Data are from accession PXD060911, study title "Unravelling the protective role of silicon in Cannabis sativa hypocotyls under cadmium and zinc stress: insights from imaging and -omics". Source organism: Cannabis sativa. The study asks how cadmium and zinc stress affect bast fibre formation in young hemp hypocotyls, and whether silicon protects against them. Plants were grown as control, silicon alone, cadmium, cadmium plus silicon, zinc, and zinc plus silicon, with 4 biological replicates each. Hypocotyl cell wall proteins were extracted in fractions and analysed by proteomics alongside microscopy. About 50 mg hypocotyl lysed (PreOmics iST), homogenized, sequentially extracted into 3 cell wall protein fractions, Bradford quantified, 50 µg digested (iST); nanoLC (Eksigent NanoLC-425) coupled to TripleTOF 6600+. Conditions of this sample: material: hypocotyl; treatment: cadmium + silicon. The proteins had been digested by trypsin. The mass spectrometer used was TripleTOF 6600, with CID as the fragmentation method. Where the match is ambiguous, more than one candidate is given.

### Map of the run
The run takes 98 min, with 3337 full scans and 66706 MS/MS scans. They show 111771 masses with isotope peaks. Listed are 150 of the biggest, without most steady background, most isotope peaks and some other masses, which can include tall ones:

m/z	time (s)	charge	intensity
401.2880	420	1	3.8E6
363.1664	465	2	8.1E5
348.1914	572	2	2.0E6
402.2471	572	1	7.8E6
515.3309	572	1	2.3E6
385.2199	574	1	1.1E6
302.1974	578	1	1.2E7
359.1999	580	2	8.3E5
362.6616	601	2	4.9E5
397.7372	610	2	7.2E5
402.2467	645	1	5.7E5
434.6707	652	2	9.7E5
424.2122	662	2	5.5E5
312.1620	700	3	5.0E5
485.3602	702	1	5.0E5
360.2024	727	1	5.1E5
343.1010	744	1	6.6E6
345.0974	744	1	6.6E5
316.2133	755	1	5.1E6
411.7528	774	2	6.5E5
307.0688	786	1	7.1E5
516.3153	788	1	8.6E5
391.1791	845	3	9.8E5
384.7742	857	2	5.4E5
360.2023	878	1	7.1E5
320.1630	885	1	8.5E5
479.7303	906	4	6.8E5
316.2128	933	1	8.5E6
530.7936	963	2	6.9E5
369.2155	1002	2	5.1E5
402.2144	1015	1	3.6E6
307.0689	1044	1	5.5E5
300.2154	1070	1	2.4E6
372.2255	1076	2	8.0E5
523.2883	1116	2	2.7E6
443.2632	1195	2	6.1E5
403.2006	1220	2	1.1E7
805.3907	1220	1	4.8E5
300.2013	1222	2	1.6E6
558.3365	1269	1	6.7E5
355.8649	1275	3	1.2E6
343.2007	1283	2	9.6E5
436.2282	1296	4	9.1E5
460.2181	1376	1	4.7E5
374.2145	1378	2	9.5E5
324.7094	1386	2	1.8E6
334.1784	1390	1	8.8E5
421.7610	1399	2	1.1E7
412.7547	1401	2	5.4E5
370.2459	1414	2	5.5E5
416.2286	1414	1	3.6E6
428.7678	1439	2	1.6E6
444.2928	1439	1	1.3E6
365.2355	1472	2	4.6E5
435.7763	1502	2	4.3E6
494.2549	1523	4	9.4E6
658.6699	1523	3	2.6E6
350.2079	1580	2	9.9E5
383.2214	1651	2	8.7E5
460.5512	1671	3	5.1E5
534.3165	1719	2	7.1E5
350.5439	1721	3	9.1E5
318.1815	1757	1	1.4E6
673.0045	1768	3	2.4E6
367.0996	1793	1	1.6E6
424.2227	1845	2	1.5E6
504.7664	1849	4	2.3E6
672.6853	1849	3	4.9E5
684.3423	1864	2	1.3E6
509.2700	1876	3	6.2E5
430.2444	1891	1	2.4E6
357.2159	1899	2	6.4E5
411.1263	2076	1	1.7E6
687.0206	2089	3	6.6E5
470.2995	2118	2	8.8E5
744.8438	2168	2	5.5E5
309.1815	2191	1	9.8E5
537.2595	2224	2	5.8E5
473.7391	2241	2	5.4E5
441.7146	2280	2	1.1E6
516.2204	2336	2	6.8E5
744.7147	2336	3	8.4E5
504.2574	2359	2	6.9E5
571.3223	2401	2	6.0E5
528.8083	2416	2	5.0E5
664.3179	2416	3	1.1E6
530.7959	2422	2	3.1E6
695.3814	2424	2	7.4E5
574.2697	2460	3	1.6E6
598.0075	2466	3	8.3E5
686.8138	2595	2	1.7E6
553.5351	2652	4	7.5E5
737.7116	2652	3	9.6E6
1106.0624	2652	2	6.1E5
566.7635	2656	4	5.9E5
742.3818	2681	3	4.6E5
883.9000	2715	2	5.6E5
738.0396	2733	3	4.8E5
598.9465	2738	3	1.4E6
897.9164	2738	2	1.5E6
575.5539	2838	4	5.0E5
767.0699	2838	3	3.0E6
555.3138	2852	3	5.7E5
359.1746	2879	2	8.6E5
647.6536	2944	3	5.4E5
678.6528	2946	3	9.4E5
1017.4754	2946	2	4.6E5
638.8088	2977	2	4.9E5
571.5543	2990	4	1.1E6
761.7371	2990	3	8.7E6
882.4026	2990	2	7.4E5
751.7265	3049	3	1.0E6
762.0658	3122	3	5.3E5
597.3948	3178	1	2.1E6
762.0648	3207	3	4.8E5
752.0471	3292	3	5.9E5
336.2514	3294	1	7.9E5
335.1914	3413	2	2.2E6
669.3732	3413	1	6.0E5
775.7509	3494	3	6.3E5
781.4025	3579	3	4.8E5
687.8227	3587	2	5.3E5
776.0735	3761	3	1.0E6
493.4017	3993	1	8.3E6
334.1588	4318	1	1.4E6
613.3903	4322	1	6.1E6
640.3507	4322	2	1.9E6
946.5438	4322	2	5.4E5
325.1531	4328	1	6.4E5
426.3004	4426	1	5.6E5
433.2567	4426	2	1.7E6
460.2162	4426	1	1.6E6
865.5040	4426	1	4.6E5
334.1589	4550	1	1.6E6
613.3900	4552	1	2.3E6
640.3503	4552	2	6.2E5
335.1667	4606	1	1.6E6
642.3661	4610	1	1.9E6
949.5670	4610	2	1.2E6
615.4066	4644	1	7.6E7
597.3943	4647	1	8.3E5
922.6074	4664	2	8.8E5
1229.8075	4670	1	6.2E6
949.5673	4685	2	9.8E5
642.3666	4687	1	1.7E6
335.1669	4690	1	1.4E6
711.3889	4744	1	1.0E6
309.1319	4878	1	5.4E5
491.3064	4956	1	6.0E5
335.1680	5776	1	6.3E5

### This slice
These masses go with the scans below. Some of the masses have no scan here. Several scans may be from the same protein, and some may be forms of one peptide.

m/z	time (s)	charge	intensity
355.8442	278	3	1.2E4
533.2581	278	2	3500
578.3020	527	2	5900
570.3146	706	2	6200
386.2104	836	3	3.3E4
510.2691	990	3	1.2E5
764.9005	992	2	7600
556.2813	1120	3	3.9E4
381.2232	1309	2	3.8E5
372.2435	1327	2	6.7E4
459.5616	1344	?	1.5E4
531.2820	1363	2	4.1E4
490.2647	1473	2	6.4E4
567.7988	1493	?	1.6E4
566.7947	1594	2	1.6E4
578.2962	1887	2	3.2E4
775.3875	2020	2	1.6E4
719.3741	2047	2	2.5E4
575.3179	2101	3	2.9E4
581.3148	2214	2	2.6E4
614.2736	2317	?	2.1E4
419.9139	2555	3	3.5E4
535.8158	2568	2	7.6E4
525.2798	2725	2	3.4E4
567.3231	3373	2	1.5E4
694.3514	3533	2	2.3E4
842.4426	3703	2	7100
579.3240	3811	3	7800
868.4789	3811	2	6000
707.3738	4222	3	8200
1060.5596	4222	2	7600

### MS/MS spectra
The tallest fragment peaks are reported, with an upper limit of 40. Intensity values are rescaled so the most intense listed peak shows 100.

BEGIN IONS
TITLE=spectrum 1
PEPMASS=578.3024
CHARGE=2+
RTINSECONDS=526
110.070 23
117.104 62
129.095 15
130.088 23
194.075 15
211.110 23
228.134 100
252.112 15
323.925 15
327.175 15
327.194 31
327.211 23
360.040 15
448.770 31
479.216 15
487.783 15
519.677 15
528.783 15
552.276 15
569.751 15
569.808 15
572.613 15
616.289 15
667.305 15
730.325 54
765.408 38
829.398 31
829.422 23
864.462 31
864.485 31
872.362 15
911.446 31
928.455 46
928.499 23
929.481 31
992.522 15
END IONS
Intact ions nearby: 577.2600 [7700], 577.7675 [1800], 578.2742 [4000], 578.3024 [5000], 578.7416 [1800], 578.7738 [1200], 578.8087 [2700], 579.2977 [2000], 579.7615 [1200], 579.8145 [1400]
Sequences that fit:
- VQVVNHM[Oxidation]GQK [fairly confident]
Protein: 11S seed storage protein (F8388_009441, A0A7J6EI91)
Peak identities: 616.289 y5, 730.325 y6, 829.398 y7, 928.455 y8, 228.134 b2, 130.088 y1-NH3, 864.462 y8-CH4SO, 911.446 y8-NH3, 992.522 y9-CH4SO, 211.110 b2-NH3, 110.070 imm(H)

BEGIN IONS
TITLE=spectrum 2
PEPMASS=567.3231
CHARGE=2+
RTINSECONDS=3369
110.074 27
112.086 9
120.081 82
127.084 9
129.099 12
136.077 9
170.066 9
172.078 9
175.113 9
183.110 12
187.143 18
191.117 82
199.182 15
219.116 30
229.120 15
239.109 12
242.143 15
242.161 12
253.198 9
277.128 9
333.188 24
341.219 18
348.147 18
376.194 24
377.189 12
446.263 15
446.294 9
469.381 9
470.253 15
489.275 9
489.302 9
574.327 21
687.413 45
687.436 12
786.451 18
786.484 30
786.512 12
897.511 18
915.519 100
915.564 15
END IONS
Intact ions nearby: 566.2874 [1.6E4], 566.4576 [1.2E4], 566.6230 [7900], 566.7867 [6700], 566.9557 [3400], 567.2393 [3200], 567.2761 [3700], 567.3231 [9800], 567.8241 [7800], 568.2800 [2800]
Sequences that fit:
- AFEVLQIWK [confident]
Protein: Cell wall hydroxyproline-rich glycoprotein (G4B88_020100, A0A7J6GLV6)
Peak identities: 333.188 y2, 574.327 y4, 687.413 y5, 786.484 y6, 915.519 y7, 348.147 b3, 897.511 y7-H2O, 191.117 a2, 470.253 int EVLQ, 120.081 imm(F)

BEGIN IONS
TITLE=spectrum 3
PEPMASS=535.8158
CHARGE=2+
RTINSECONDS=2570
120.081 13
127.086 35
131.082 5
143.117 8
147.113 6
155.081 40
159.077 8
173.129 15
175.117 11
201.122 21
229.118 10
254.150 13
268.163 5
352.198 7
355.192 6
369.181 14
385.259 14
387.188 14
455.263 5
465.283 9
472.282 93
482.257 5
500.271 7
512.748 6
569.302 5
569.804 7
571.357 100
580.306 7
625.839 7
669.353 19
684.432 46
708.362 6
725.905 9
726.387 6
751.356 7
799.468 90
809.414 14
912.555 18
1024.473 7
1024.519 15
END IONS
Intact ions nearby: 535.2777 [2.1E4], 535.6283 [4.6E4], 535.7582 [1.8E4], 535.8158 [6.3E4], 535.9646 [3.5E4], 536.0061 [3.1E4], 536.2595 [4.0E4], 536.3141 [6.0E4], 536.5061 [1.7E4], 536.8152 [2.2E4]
Sequences that fit:
- GTLDLVSPLR [confident]
Protein: 11S seed storage protein (F8388_009441, A0A7J6EI91)
Peak identities: 175.117 y1, 385.259 y3, 472.282 y4, 571.357 y5, 684.432 y6, 799.468 y7, 912.555 y8, 159.077 b2, 387.188 b4, 500.271 b5, 455.263 y4-NH3, 254.150 b3-H2O, 369.181 b4-H2O, 482.257 b5-H2O, 131.082 a2, 201.122 int LD-CO, 229.118 int LD

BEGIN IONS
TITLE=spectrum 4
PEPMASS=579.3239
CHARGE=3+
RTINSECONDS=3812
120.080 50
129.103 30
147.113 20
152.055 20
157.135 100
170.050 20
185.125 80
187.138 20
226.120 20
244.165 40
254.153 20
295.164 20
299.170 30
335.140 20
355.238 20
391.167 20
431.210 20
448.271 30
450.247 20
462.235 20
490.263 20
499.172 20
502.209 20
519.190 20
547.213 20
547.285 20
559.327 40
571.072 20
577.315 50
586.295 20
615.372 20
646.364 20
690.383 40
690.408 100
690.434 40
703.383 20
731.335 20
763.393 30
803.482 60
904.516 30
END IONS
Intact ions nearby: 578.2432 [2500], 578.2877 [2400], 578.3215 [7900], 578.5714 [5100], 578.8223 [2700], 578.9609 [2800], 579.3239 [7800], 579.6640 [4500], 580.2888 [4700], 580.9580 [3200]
Sequences that fit:
- AIVAQYGETIIESLTK [confident]
Protein: Aspartic proteinase (F8388_020344, A0A7J6E3W0)
Peak identities: 147.113 y1, 448.271 y4, 577.315 y5, 690.408 y6, 803.482 y7, 185.125 b2, 355.238 b4, 646.364 b6, 703.383 b7, 129.103 y1-H2O, 157.135 a2, 299.170 int VAQ, 431.210 int ESLT, 462.235 int VAQY

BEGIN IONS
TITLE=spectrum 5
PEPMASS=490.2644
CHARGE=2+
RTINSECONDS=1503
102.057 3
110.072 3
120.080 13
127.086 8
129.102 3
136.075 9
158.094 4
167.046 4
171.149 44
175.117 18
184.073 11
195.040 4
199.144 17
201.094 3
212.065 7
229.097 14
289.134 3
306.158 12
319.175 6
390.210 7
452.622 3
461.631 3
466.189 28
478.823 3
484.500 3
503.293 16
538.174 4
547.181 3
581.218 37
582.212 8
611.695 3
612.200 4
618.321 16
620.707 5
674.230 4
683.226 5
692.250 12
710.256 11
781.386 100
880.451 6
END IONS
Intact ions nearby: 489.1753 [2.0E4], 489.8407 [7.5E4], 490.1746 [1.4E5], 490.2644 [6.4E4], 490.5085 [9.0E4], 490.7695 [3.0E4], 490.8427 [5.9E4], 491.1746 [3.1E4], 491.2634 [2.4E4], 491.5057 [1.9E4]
Sequences that fit:
- VVYDLAGSR [confident]
Protein: Peptidase A1 domain-containing protein (A0A803NV94)
Peak identities: 175.117 y1, 319.175 y3, 390.210 y4, 503.293 y5, 618.321 y6, 781.386 y7, 880.451 y8, 199.144 b2, 158.094 y1-NH3, 171.149 a2, 136.075 imm(Y)

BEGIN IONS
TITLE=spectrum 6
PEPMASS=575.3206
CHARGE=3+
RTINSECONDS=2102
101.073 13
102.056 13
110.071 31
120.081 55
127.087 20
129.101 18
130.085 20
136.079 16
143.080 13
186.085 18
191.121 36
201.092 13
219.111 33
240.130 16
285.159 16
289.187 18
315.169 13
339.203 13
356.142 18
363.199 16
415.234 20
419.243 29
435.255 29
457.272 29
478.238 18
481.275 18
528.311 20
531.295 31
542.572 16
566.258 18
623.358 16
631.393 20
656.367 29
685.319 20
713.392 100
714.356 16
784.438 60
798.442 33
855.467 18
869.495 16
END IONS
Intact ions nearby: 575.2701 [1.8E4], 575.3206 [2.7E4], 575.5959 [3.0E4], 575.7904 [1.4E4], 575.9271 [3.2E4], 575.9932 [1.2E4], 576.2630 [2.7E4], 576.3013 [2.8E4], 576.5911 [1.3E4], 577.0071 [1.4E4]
Sequences that fit:
- FAVAAAPVAAAAGGAAPAAAK [confident]
Protein: 60S acidic ribosomal protein P0 (LOC115705126, A0AB40E480)
Peak identities: 289.187 y3, 457.272 y5, 528.311 y6, 656.367 y8, 713.392 y9, 784.438 y10, 855.467 y11, 219.111 b2, 531.295 b6, 798.442 b9, 869.495 b10, 129.101 y1-H2O, 130.085 y1-NH3, 191.121 a2, 143.080 int AA, 186.085 int AGG, 339.203 int AAPV, 481.275 int PVAAAA, 120.081 imm(F)

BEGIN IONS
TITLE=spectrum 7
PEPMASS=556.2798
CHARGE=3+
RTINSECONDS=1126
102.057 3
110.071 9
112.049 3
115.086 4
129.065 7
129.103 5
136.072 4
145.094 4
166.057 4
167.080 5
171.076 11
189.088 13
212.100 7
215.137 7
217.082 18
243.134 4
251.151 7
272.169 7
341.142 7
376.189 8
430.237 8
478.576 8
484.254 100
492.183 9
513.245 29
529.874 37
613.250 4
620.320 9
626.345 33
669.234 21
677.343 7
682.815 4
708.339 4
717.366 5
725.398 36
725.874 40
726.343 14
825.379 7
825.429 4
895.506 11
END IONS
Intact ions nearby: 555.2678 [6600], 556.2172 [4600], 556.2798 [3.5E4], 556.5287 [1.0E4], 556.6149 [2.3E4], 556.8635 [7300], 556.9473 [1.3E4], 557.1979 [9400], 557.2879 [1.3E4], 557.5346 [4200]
Sequences that fit:
- TDPNENTGIVIHNSR [confident]
Protein: Pectinesterase (F8388_015162, A0A7J6ET33)
Peak identities: 376.189 y3, 513.245 y4, 626.345 y5, 725.398 y6, 895.506 y8, 620.320 y11^2+, 677.343 y12^2+, 725.874 y13^2+, 217.082 b2, 717.366 y13-NH3^2+, 189.088 a2, 212.100 int PN, 341.142 int PNE, 613.250 int PNENTG, 110.071 imm(H)

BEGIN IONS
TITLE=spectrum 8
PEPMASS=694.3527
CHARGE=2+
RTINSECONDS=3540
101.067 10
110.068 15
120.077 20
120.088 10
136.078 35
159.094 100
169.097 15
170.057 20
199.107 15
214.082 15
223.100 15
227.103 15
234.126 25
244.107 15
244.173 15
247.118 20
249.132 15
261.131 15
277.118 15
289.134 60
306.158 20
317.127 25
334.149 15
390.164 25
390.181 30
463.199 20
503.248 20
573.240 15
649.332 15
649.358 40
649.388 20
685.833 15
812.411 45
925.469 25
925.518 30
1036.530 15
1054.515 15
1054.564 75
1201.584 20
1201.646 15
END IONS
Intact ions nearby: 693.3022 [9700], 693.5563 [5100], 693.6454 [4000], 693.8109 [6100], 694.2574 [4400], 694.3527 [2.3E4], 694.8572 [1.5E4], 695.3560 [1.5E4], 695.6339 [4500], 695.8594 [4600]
Sequences that fit:
- WFELYPEYLK [fairly confident]
Protein: Carboxypeptidase (A0AB40ECH6)
Peak identities: 649.358 y5, 812.411 y6, 925.518 y7, 1054.564 y8, 334.149 b2, 463.199 b3, 1036.530 y8-H2O, 306.158 a2, 685.833 p-NH3^2+, 199.107 int PE-CO, 227.103 int PE, 277.118 int FE, 390.164 int YPE, 503.248 int ELYP, 136.078 imm(Y), 159.094 imm(W)

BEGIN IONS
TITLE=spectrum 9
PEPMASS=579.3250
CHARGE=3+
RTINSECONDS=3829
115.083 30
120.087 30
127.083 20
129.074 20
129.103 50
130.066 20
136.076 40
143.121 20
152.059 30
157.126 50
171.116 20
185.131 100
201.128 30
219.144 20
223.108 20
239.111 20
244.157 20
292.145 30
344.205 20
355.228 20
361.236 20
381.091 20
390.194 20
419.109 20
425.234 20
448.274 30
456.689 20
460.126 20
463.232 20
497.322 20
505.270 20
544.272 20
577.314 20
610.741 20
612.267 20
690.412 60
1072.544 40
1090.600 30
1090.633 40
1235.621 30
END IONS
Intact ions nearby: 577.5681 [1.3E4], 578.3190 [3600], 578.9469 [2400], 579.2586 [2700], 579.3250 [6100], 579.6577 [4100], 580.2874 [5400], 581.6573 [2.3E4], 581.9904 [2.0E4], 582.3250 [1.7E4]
Same precursor as scan 4 and at about the same time. The peaks in common include scan 4's b2, b4, y4, y5 and y6.
Sequences that fit:
- AIVAQYGETIIESLTK [fairly confident]
Protein: Aspartic proteinase (F8388_020344, A0A7J6E3W0)
Peak identities: 448.274 y4, 577.314 y5, 690.412 y6, 1090.600 y10, 185.131 b2, 355.228 b4, 129.103 y1-H2O, 136.076 imm(Y)

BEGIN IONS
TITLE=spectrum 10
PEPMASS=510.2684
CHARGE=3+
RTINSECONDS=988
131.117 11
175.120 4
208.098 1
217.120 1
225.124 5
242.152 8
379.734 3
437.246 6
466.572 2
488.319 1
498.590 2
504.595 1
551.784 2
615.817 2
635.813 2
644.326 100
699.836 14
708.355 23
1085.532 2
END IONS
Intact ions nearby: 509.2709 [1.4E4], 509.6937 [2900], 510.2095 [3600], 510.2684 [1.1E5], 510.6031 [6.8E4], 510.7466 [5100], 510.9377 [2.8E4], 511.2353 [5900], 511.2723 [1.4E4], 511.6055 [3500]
Sequences that fit:
- LQGQNDDRNSIIR [confident]
Protein: 11S seed storage protein (F8388_009441, A0A7J6EI91)
Peak identities: 175.120 y1, 488.319 y4, 379.734 y6^2+, 437.246 y7^2+, 551.784 y9^2+, 615.817 y10^2+, 644.326 y11^2+, 708.355 y12^2+, 242.152 b2, 1085.532 y9-NH3, 635.813 y11-NH3^2+, 699.836 y12-NH3^2+, 225.124 b2-NH3, 504.595 p-NH3^3+

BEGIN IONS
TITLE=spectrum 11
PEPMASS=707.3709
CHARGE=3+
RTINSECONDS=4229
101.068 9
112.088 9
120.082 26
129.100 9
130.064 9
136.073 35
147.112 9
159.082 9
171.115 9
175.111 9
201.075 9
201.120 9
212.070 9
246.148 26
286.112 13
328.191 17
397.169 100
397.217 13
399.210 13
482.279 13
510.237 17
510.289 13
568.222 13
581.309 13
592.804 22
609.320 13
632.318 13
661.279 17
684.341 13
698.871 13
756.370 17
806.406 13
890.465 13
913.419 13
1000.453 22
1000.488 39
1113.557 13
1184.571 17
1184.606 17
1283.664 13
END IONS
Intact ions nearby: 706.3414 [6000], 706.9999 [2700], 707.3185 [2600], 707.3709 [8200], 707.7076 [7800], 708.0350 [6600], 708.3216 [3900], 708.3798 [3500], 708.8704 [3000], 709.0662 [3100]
Sequences that fit:
- [Gln->pyro-Glu]-QGLDLVDLVALSGSHTIGDAR [fairly confident]
Protein: Peroxidase (A0A803PFH0)
Peak identities: 1000.488 y10, 1113.557 y11, 1184.606 y12, 592.804 y12^2+, 1283.664 y13, 698.871 y14^2+, 397.169 b4, 609.320 b6

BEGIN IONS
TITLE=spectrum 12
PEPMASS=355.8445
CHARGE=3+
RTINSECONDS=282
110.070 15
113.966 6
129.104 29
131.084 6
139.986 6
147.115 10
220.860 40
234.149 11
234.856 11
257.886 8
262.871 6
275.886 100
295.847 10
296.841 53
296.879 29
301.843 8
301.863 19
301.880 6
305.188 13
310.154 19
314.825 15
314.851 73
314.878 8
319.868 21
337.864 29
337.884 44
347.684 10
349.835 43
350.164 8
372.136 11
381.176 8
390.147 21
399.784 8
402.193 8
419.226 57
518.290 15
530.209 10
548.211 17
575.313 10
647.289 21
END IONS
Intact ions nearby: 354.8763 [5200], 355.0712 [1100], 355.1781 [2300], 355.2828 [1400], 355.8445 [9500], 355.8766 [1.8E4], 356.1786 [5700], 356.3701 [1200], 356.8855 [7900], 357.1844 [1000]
Sequences that fit:
- DHHTGVNASK [confident]
Protein: t-SNARE coiled-coil homology domain-containing protein (A0A803PSA0)
Peak identities: 147.115 y1, 234.149 y2, 419.226 y4, 518.290 y5, 575.313 y6, 390.147 b3, 548.211 b5, 647.289 b6, 381.176 b7^2+, 129.104 y1-H2O, 402.193 y4-NH3, 372.136 b3-H2O, 530.209 b5-H2O, 349.835 p-H2O^3+, 350.164 p-NH3^3+, 110.070 imm(H)

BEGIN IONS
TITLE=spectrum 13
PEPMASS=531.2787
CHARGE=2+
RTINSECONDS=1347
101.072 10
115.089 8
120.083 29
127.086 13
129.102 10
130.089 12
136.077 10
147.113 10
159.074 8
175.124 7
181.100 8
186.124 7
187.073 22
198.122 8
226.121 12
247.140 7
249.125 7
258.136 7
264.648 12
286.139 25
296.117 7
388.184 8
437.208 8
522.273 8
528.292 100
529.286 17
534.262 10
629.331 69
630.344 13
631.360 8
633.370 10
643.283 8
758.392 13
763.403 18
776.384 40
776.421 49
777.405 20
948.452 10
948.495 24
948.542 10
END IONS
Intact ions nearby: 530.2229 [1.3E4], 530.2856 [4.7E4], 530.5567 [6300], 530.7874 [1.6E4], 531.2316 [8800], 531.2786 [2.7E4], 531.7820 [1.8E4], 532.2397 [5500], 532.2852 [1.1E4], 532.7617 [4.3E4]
Sequences that fit:
- ADVFTPQAGR [fairly confident]
Protein: 11S seed storage protein (F8388_009441, A0A7J6EI91)
Peak identities: 528.292 y5, 264.648 y5^2+, 629.331 y6, 187.073 b2, 286.139 b3, 534.262 b5, 758.392 y7-H2O, 159.074 a2, 522.273 p-H2O^2+, 198.122 int PQ-CO, 226.121 int PQ, 249.125 int FT, 101.072 imm(Q), 120.083 imm(F)

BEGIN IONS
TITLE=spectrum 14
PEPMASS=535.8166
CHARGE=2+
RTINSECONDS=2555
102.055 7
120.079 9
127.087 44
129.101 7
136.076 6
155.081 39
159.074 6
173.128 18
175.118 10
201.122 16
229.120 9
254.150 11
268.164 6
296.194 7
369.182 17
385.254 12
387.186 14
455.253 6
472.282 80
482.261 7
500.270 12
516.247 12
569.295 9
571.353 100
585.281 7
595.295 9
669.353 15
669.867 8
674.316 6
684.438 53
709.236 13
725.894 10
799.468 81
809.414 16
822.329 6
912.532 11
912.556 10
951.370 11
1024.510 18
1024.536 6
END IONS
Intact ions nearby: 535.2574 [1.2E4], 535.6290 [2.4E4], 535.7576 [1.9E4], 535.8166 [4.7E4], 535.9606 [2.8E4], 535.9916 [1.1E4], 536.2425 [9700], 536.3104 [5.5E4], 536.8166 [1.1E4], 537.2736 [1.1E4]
The same precursor as scan 3 and at about the same time. Recurring here: that scan's b5, y1, y3, y4, y5, y6, y7 and y8.
Sequences that fit:
- GTLDLVSPLR [confident]
Protein: 11S seed storage protein (F8388_009441, A0A7J6EI91)
Peak identities: 175.118 y1, 385.254 y3, 472.282 y4, 571.353 y5, 684.438 y6, 799.468 y7, 912.556 y8, 159.074 b2, 387.186 b4, 500.270 b5, 455.253 y4-NH3, 254.150 b3-H2O, 369.182 b4-H2O, 482.261 b5-H2O

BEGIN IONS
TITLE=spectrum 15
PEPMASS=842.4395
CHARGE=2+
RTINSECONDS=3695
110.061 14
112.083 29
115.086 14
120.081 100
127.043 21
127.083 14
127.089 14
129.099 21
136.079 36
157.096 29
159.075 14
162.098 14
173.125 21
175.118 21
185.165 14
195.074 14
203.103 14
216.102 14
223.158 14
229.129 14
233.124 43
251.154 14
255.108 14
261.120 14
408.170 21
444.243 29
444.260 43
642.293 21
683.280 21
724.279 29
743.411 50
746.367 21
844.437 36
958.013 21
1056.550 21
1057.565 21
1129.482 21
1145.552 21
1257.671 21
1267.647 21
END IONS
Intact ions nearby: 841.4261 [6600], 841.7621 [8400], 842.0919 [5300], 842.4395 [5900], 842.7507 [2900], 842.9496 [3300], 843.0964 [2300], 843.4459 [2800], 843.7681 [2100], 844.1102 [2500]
Sequences that fit:
- GVPYFYLTALDPTAR [fairly confident]
Protein: CREG-like beta-barrel domain-containing protein (G4B88_015577, A0A7J6H5Z8)
Peak identities: 175.118 y1, 444.260 y4, 743.411 y7, 844.437 y8, 1267.647 y11, 157.096 b2, 229.129 y2-NH3, 129.099 a2, 120.081 imm(F)

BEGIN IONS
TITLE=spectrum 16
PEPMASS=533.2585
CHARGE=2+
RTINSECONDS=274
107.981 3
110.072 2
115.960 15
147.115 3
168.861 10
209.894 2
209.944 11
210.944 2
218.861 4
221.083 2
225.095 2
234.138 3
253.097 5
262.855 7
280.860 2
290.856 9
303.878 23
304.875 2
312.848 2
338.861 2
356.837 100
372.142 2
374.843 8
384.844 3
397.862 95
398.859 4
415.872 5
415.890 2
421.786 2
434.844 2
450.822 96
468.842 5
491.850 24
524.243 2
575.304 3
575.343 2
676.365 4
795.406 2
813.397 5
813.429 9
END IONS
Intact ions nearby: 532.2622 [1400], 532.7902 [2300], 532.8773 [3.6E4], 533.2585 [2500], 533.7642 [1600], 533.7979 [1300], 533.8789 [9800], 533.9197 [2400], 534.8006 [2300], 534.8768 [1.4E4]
Sequences that fit:
- DHHTGVNASK [fairly confident]
Protein: t-SNARE coiled-coil homology domain-containing protein (A0A803PSA0)
Peak identities: 147.115 y1, 575.304 y6, 676.365 y7, 813.429 y8, 253.097 b2, 795.406 y8-H2O, 372.142 b3-H2O, 225.095 a2, 524.243 p-H2O^2+, 110.072 imm(H)

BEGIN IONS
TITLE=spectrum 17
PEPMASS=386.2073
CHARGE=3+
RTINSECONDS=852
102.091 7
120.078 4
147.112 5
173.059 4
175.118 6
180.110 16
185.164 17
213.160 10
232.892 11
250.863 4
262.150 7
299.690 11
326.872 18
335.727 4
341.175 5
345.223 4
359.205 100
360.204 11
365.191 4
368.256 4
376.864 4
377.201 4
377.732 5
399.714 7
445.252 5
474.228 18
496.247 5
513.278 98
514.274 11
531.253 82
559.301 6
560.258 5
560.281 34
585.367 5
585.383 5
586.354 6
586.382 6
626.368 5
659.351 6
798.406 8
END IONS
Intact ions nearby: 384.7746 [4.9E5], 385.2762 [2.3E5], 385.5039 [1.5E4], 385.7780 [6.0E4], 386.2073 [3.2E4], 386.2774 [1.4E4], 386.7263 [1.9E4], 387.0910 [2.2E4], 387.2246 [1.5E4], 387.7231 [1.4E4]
Sequences that fit:
- LRENIGDPSR [fairly confident]
Protein: 11S seed storage protein (F8388_009441, A0A7J6EI91)
Peak identities: 175.118 y1, 262.150 y2, 359.205 y3, 474.228 y4, 531.253 y5, 513.278 b4, 626.368 b5, 798.406 b7, 399.714 b7^2+, 496.247 b4-NH3

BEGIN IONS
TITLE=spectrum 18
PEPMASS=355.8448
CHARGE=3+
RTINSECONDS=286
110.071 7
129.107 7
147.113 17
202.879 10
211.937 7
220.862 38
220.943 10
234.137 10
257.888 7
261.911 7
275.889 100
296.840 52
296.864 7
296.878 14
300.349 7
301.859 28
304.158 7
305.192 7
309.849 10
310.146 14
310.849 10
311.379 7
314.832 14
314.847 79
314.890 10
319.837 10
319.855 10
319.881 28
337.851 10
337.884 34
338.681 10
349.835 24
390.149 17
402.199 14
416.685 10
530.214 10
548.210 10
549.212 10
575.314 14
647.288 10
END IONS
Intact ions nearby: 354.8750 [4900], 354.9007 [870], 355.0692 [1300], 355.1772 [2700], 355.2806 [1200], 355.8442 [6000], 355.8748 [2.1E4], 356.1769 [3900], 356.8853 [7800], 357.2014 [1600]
Same precursor as scan 12 and at about the same time. Recurring here: that scan's b3, b5, b6, y1 and y6.
Sequences that fit:
- DHHTGVNASK [fairly confident]
Protein: t-SNARE coiled-coil homology domain-containing protein (A0A803PSA0)
Peak identities: 147.113 y1, 575.314 y6, 338.681 y7^2+, 390.149 b3, 548.210 b5, 647.288 b6, 416.685 b8^2+, 402.199 y4-NH3, 530.214 b5-H2O, 349.835 p-H2O^3+, 110.071 imm(H)

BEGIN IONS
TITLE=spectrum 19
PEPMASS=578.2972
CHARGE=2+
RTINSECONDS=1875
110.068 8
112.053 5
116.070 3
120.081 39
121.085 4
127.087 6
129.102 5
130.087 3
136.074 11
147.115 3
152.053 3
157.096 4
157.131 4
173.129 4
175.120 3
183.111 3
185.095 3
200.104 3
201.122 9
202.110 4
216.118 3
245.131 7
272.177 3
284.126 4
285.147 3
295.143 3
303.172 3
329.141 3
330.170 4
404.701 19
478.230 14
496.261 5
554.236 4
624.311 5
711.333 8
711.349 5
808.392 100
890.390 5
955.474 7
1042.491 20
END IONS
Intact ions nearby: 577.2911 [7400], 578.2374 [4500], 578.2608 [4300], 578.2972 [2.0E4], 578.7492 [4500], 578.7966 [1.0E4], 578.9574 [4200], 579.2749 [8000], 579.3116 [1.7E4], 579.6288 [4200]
Sequences that fit:
- LSFPSQTGYR [confident]
Protein: Peptidase A1 domain-containing protein (A0A803NV94)
Peak identities: 175.120 y1, 496.261 y4, 624.311 y5, 711.349 y6, 808.392 y7, 404.701 y7^2+, 955.474 y8, 478.230 y8^2+, 1042.491 y9, 201.122 b2, 183.111 b2-H2O, 173.129 a2, 245.131 int FP, 120.081 imm(F), 136.074 imm(Y), 121.085 imm(F) isotope

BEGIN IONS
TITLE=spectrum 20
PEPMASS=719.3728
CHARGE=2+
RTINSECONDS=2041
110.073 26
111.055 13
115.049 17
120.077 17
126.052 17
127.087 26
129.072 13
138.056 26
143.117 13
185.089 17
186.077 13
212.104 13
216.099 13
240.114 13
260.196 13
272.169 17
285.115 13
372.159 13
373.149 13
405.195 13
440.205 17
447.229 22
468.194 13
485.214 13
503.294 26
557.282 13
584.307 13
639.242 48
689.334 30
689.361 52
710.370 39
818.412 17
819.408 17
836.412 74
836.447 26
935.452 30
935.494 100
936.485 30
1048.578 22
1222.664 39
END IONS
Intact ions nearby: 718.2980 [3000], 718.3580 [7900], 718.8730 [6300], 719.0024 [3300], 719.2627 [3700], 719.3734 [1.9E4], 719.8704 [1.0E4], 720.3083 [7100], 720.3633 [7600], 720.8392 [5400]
Sequences that fit:
- QSSSIVFGEAAVSR [fairly confident]
Protein: Peptidase A1 domain-containing protein (A0A803NV94)
Peak identities: 503.294 y5, 689.361 y7, 836.412 y8, 935.494 y9, 1048.578 y10, 1222.664 y12, 216.099 b2, 935.452 b9, 818.412 y8-H2O, 819.408 y8-NH3, 285.115 b3-H2O, 584.307 b6-H2O, 710.370 p-H2O^2+

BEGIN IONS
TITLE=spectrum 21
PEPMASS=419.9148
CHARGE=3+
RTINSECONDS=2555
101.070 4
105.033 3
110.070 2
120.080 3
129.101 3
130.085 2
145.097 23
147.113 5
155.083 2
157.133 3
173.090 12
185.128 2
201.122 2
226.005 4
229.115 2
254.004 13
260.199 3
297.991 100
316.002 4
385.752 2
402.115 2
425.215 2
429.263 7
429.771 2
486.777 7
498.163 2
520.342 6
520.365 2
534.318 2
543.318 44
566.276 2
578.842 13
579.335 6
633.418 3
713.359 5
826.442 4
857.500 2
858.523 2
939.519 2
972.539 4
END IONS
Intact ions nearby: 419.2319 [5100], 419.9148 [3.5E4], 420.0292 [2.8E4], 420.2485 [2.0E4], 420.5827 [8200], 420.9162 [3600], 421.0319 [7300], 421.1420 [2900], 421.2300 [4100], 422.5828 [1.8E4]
Sequences that fit:
- TALDSHIFLLK [confident]
Protein: Carboxypeptidase (A0AB40ECH6)
Peak identities: 147.113 y1, 260.199 y2, 520.342 y4, 633.418 y5, 385.752 y6^2+, 429.263 y7^2+, 972.539 y8, 486.777 y8^2+, 543.318 y9^2+, 578.842 y10^2+, 173.090 b2, 129.101 y1-H2O, 130.085 y1-NH3, 534.318 y9-H2O^2+, 155.083 b2-H2O, 145.097 a2, 157.133 int AL-CO, 185.128 int AL, 201.122 int LD-CO, 229.115 int LD, 110.070 imm(H), 120.080 imm(F)

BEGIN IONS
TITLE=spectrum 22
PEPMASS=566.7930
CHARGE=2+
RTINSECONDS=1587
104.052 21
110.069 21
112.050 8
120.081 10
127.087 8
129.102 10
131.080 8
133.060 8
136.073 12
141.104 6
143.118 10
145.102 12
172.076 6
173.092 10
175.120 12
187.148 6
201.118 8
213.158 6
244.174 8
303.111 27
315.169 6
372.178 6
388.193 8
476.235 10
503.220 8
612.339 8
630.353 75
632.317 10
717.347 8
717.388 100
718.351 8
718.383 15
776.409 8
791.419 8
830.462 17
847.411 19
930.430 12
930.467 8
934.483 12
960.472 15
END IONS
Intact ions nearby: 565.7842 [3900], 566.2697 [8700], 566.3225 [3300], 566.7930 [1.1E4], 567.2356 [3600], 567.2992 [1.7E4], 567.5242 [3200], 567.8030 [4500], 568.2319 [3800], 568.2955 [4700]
Sequences that fit:
- MGNISPLTGSR [fairly confident]
Protein: Peroxidase (A0A803PFH0)
Peak identities: 175.120 y1, 630.353 y6, 717.388 y7, 830.462 y8, 303.111 b3, 503.220 b5, 612.339 y6-H2O, 104.052 imm(M)

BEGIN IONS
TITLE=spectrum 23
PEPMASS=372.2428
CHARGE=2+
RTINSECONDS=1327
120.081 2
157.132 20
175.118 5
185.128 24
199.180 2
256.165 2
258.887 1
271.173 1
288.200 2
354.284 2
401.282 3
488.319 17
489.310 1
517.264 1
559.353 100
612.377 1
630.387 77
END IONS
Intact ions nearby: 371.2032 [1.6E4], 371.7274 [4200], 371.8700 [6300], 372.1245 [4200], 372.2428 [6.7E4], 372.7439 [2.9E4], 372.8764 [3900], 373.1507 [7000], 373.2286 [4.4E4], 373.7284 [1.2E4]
Sequences that fit:
- IAASLIR [fairly confident]
Protein: Peroxidase (F8388_003171, A0A7J6EVZ9)
Peak identities: 175.118 y1, 288.200 y2, 401.282 y3, 488.319 y4, 559.353 y5, 630.387 y6, 185.128 b2, 256.165 b3, 271.173 y2-NH3, 612.377 y6-H2O, 157.132 a2

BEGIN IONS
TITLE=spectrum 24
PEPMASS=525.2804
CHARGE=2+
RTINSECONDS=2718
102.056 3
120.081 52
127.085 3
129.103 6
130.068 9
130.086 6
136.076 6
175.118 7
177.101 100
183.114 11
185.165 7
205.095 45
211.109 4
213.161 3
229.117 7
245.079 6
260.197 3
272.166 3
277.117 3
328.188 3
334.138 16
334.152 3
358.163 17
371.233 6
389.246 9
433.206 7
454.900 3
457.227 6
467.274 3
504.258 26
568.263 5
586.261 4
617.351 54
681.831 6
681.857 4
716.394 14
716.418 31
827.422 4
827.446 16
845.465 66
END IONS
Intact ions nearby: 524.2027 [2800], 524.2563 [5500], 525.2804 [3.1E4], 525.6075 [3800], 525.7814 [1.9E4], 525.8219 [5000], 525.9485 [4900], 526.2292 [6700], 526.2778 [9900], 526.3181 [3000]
Sequences that fit:
- GFEVLDEIK [leaning]
- GFEVIDEIK [doubtful]
Protein: Peroxidase (A0A803PFH0)
Peak identities, taking the likeliest candidate: 260.197 y2, 389.246 y3, 504.258 y4, 617.351 y5, 716.418 y6, 845.465 y7, 205.095 b2, 334.138 b3, 433.206 b4, 129.103 y1-H2O, 130.086 y1-NH3, 371.233 y3-H2O, 827.446 y7-H2O, 177.101 a2, 185.165 int VL-CO, 211.109 int EV-H2O, 213.161 int VL, 229.117 int EV, 245.079 int DE, 277.117 int FE, 328.188 int VLD, 358.163 int LDE, 457.227 int EVLD, 102.056 imm(E), 120.081 imm(F)

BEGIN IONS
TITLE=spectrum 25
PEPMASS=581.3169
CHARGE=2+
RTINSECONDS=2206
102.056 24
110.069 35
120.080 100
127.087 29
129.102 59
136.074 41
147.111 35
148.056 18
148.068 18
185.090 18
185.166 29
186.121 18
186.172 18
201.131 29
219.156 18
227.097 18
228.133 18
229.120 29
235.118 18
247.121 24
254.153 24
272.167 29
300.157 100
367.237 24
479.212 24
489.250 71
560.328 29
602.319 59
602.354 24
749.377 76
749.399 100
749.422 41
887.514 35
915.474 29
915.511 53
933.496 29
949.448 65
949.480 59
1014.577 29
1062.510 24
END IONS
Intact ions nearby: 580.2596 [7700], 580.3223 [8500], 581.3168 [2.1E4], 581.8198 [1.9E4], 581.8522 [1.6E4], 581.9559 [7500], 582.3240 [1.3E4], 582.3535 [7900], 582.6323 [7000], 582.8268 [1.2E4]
Sequences that fit:
- LDALFINNNK [confident]
Protein: Cell wall hydroxyproline-rich glycoprotein (G4B88_020100, A0A7J6GLV6)
Peak identities: 147.111 y1, 489.250 y4, 602.319 y5, 749.399 y6, 229.120 b2, 300.157 b3, 129.102 y1-H2O, 272.167 a3, 120.080 imm(F)

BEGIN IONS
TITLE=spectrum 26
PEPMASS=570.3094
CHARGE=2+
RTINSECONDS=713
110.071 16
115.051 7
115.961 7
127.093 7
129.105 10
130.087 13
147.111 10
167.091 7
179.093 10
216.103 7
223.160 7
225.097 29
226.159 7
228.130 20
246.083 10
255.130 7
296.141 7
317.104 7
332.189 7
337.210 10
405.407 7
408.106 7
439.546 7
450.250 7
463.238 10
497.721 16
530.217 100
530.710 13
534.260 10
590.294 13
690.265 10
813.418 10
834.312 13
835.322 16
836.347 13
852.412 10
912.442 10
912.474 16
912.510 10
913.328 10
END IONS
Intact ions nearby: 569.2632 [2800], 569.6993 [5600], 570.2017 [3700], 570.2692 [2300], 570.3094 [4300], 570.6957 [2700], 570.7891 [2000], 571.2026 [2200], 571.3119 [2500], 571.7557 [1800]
Sequences that fit:
- VQVVNHMGQK [confident]
Protein: 11S seed storage protein (F8388_009441, A0A7J6EI91)
Peak identities: 147.111 y1, 332.189 y3, 463.238 y4, 813.418 y7, 912.474 y8, 130.087 y1-NH3, 110.071 imm(H)

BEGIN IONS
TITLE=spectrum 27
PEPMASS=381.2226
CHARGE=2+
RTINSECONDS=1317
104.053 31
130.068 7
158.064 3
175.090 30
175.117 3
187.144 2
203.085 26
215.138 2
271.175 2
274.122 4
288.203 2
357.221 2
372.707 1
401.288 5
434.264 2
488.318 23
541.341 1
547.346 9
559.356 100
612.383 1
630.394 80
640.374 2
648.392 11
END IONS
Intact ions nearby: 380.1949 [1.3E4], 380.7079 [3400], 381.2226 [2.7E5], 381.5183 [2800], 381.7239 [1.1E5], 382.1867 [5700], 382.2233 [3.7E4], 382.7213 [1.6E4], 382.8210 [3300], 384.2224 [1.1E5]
Sequences that fit:
- MAASLLR [doubtful]
- MAASILR [doubtful]
- MAASLIR [doubtful]
Protein: Peroxidase (A0A803PFH0)
Peak identities, taking the likeliest candidate: 175.117 y1, 288.203 y2, 401.288 y3, 488.318 y4, 559.356 y5, 630.394 y6, 203.085 b2, 274.122 b3, 271.175 y2-NH3, 541.341 y5-H2O, 612.383 y6-H2O, 175.090 a2, 372.707 p-NH3^2+, 104.053 imm(M)

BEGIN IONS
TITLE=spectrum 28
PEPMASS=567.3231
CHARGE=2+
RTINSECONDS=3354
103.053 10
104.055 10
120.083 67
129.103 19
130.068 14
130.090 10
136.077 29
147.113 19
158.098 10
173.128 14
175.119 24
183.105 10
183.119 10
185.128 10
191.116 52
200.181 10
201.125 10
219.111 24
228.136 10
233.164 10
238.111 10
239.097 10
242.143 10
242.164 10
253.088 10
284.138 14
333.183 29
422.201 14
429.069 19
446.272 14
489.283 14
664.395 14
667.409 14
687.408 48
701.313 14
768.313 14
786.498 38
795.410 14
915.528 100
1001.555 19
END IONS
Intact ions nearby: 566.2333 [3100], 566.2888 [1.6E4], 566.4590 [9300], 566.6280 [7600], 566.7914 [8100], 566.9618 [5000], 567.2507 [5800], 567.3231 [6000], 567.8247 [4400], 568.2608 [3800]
Same precursor as scan 2 and at about the same time. Shared peaks include scan 2's y5, y6 and y7.
Sequences that fit:
- AFEVLQIWK [confident]
Protein: Cell wall hydroxyproline-rich glycoprotein (G4B88_020100, A0A7J6GLV6)
Peak identities: 147.113 y1, 446.272 y3, 687.408 y5, 786.498 y6, 915.528 y7, 219.111 b2, 191.116 a2, 120.083 imm(F)

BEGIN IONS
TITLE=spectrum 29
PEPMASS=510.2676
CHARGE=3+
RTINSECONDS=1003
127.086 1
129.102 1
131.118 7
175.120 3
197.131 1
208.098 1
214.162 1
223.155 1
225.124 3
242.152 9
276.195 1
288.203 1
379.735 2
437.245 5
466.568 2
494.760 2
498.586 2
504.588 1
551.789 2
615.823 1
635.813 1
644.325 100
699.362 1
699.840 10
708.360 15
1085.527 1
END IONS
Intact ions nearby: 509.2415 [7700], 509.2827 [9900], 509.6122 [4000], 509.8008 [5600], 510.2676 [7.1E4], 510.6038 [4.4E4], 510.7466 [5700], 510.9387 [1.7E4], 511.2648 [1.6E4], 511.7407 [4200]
Same precursor as scan 10 and at about the same time. The peaks in common include scan 10's b2, y1, y6^2+, y7^2+, y9^2+, y10^2+, y11^2+ and y12^2+.
Sequences that fit:
- LQGQNDDRNSIIR [confident]
Protein: 11S seed storage protein (F8388_009441, A0A7J6EI91)
Peak identities: 175.120 y1, 288.203 y2, 379.735 y6^2+, 437.245 y7^2+, 494.760 y8^2+, 551.789 y9^2+, 615.823 y10^2+, 644.325 y11^2+, 708.360 y12^2+, 242.152 b2, 1085.527 y9-NH3, 635.813 y11-NH3^2+, 699.362 y12-H2O^2+, 699.840 y12-NH3^2+, 225.124 b2-NH3, 504.588 p-NH3^3+

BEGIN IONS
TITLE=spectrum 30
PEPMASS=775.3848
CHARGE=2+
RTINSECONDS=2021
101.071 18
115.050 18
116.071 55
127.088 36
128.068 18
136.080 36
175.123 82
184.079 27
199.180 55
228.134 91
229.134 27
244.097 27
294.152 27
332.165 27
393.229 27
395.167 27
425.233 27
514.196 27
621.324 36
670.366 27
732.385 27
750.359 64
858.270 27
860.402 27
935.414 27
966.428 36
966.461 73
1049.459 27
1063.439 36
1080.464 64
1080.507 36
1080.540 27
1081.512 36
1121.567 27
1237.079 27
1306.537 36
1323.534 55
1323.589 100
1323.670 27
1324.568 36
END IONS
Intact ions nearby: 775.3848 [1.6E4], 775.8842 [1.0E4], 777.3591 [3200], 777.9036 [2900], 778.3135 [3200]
Sequences that fit:
- LIDQNSEEVEFAR [fairly confident]
Protein: CREG-like beta-barrel domain-containing protein (G4B88_015577, A0A7J6H5Z8)
Peak identities: 175.123 y1, 393.229 y3, 966.461 y8, 1080.507 y9, 1323.589 y11, 229.134 y2-NH3, 199.180 a2, 101.071 imm(Q), 1081.512 y9 isotope

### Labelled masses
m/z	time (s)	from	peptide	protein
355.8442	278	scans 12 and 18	DHHTGVNASK	t-SNARE coiled-coil homology domain-containing protein (A0A803PSA0)
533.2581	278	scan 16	DHHTGVNASK	t-SNARE coiled-coil homology domain-containing protein (A0A803PSA0)
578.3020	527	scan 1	VQVVNHM[Oxidation]GQK	11S seed storage protein (A0A7J6EI91)
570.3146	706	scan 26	VQVVNHMGQK	11S seed storage protein (A0A7J6EI91)
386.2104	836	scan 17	LRENIGDPSR	11S seed storage protein (A0A7J6EI91)
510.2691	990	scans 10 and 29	LQGQNDDRNSIIR	11S seed storage protein (A0A7J6EI91)
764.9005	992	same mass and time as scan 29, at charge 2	LQGQNDDRNSIIR	11S seed storage protein (A0A7J6EI91)
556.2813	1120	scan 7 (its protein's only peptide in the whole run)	TDPNENTGIVIHNSR	Pectinesterase (A0A7J6ET33) (rests on one peptide)
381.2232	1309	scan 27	MAASLLR (I or L uncertain)	Peroxidase (A0A803PFH0)
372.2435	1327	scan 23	IAASLIR	Peroxidase (A0A7J6EVZ9)
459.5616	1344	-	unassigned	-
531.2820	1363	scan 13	ADVFTPQAGR	11S seed storage protein (A0A7J6EI91)
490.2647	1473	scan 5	VVYDLAGSR	Peptidase A1 domain-containing protein (A0A803NV94)
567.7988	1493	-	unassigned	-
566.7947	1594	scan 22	MGNISPLTGSR	Peroxidase (A0A803PFH0)
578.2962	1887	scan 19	LSFPSQTGYR	Peptidase A1 domain-containing protein (A0A803NV94)
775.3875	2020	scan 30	LIDQNSEEVEFAR	CREG-like beta-barrel domain-containing protein (A0A7J6H5Z8)
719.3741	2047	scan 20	QSSSIVFGEAAVSR	Peptidase A1 domain-containing protein (A0A803NV94)
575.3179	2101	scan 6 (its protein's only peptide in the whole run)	FAVAAAPVAAAAGGAAPAAAK	60S acidic ribosomal protein P0 (A0AB40E480) (rests on one peptide)
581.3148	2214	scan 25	LDALFINNNK	Cell wall hydroxyproline-rich glycoprotein (A0A7J6GLV6)
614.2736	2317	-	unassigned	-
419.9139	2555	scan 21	TALDSHIFLLK	Carboxypeptidase (A0AB40ECH6)
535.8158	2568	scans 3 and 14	GTLDLVSPLR	11S seed storage protein (A0A7J6EI91)
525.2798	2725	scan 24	GFEVLDEIK (I or L uncertain)	Peroxidase (A0A803PFH0)
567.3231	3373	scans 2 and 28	AFEVLQIWK	Cell wall hydroxyproline-rich glycoprotein (A0A7J6GLV6)
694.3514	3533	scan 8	WFELYPEYLK	Carboxypeptidase (A0AB40ECH6)
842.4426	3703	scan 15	GVPYFYLTALDPTAR	CREG-like beta-barrel domain-containing protein (A0A7J6H5Z8)
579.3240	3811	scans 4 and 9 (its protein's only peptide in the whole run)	AIVAQYGETIIESLTK	Aspartic proteinase (A0A7J6E3W0) (rests on one peptide)
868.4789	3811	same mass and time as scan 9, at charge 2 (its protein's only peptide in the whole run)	AIVAQYGETIIESLTK	Aspartic proteinase (A0A7J6E3W0) (rests on one peptide)
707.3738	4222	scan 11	[Gln->pyro-Glu]-QGLDLVDLVALSGSHTIGDAR	Peroxidase (A0A803PFH0)
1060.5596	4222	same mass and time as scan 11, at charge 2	[Gln->pyro-Glu]-QGLDLVDLVALSGSHTIGDAR	Peroxidase (A0A803PFH0)

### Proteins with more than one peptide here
- Scans 1, 3, 10, 13, 14, 17, 26 and 29: 5 peptides of 11S seed storage protein (F8388_009441, A0A7J6EI91). These scans cover residues 685-697, 700-709, 755-774 and 825-834 of its 936 residues.
- Scans 2, 25 and 28: 2 peptides of Cell wall hydroxyproline-rich glycoprotein (G4B88_020100, A0A7J6GLV6). These scans cover residues 41-49 and 184-193 of its 771 residues.
- Scans 5, 19 and 20: 3 peptides of Peptidase A1 domain-containing protein (A0A803NV94). These scans cover residues 268-277, 295-308 and 463-471 of its 480 residues.
- Scans 8 and 21: 2 peptides of Carboxypeptidase (A0AB40ECH6). These scans cover residues 155-175 of its 498 residues.
- Scans 11, 22, 24 and 27: 4 peptides of Peroxidase (A0A803PFH0). These scans cover residues 61-67, 105-113, 184-204 and 310-320 of its 333 residues.
- Scans 15 and 30: 2 peptides of CREG-like beta-barrel domain-containing protein (G4B88_015577, A0A7J6H5Z8). These scans cover residues 92-106 and 147-159 of its 362 residues.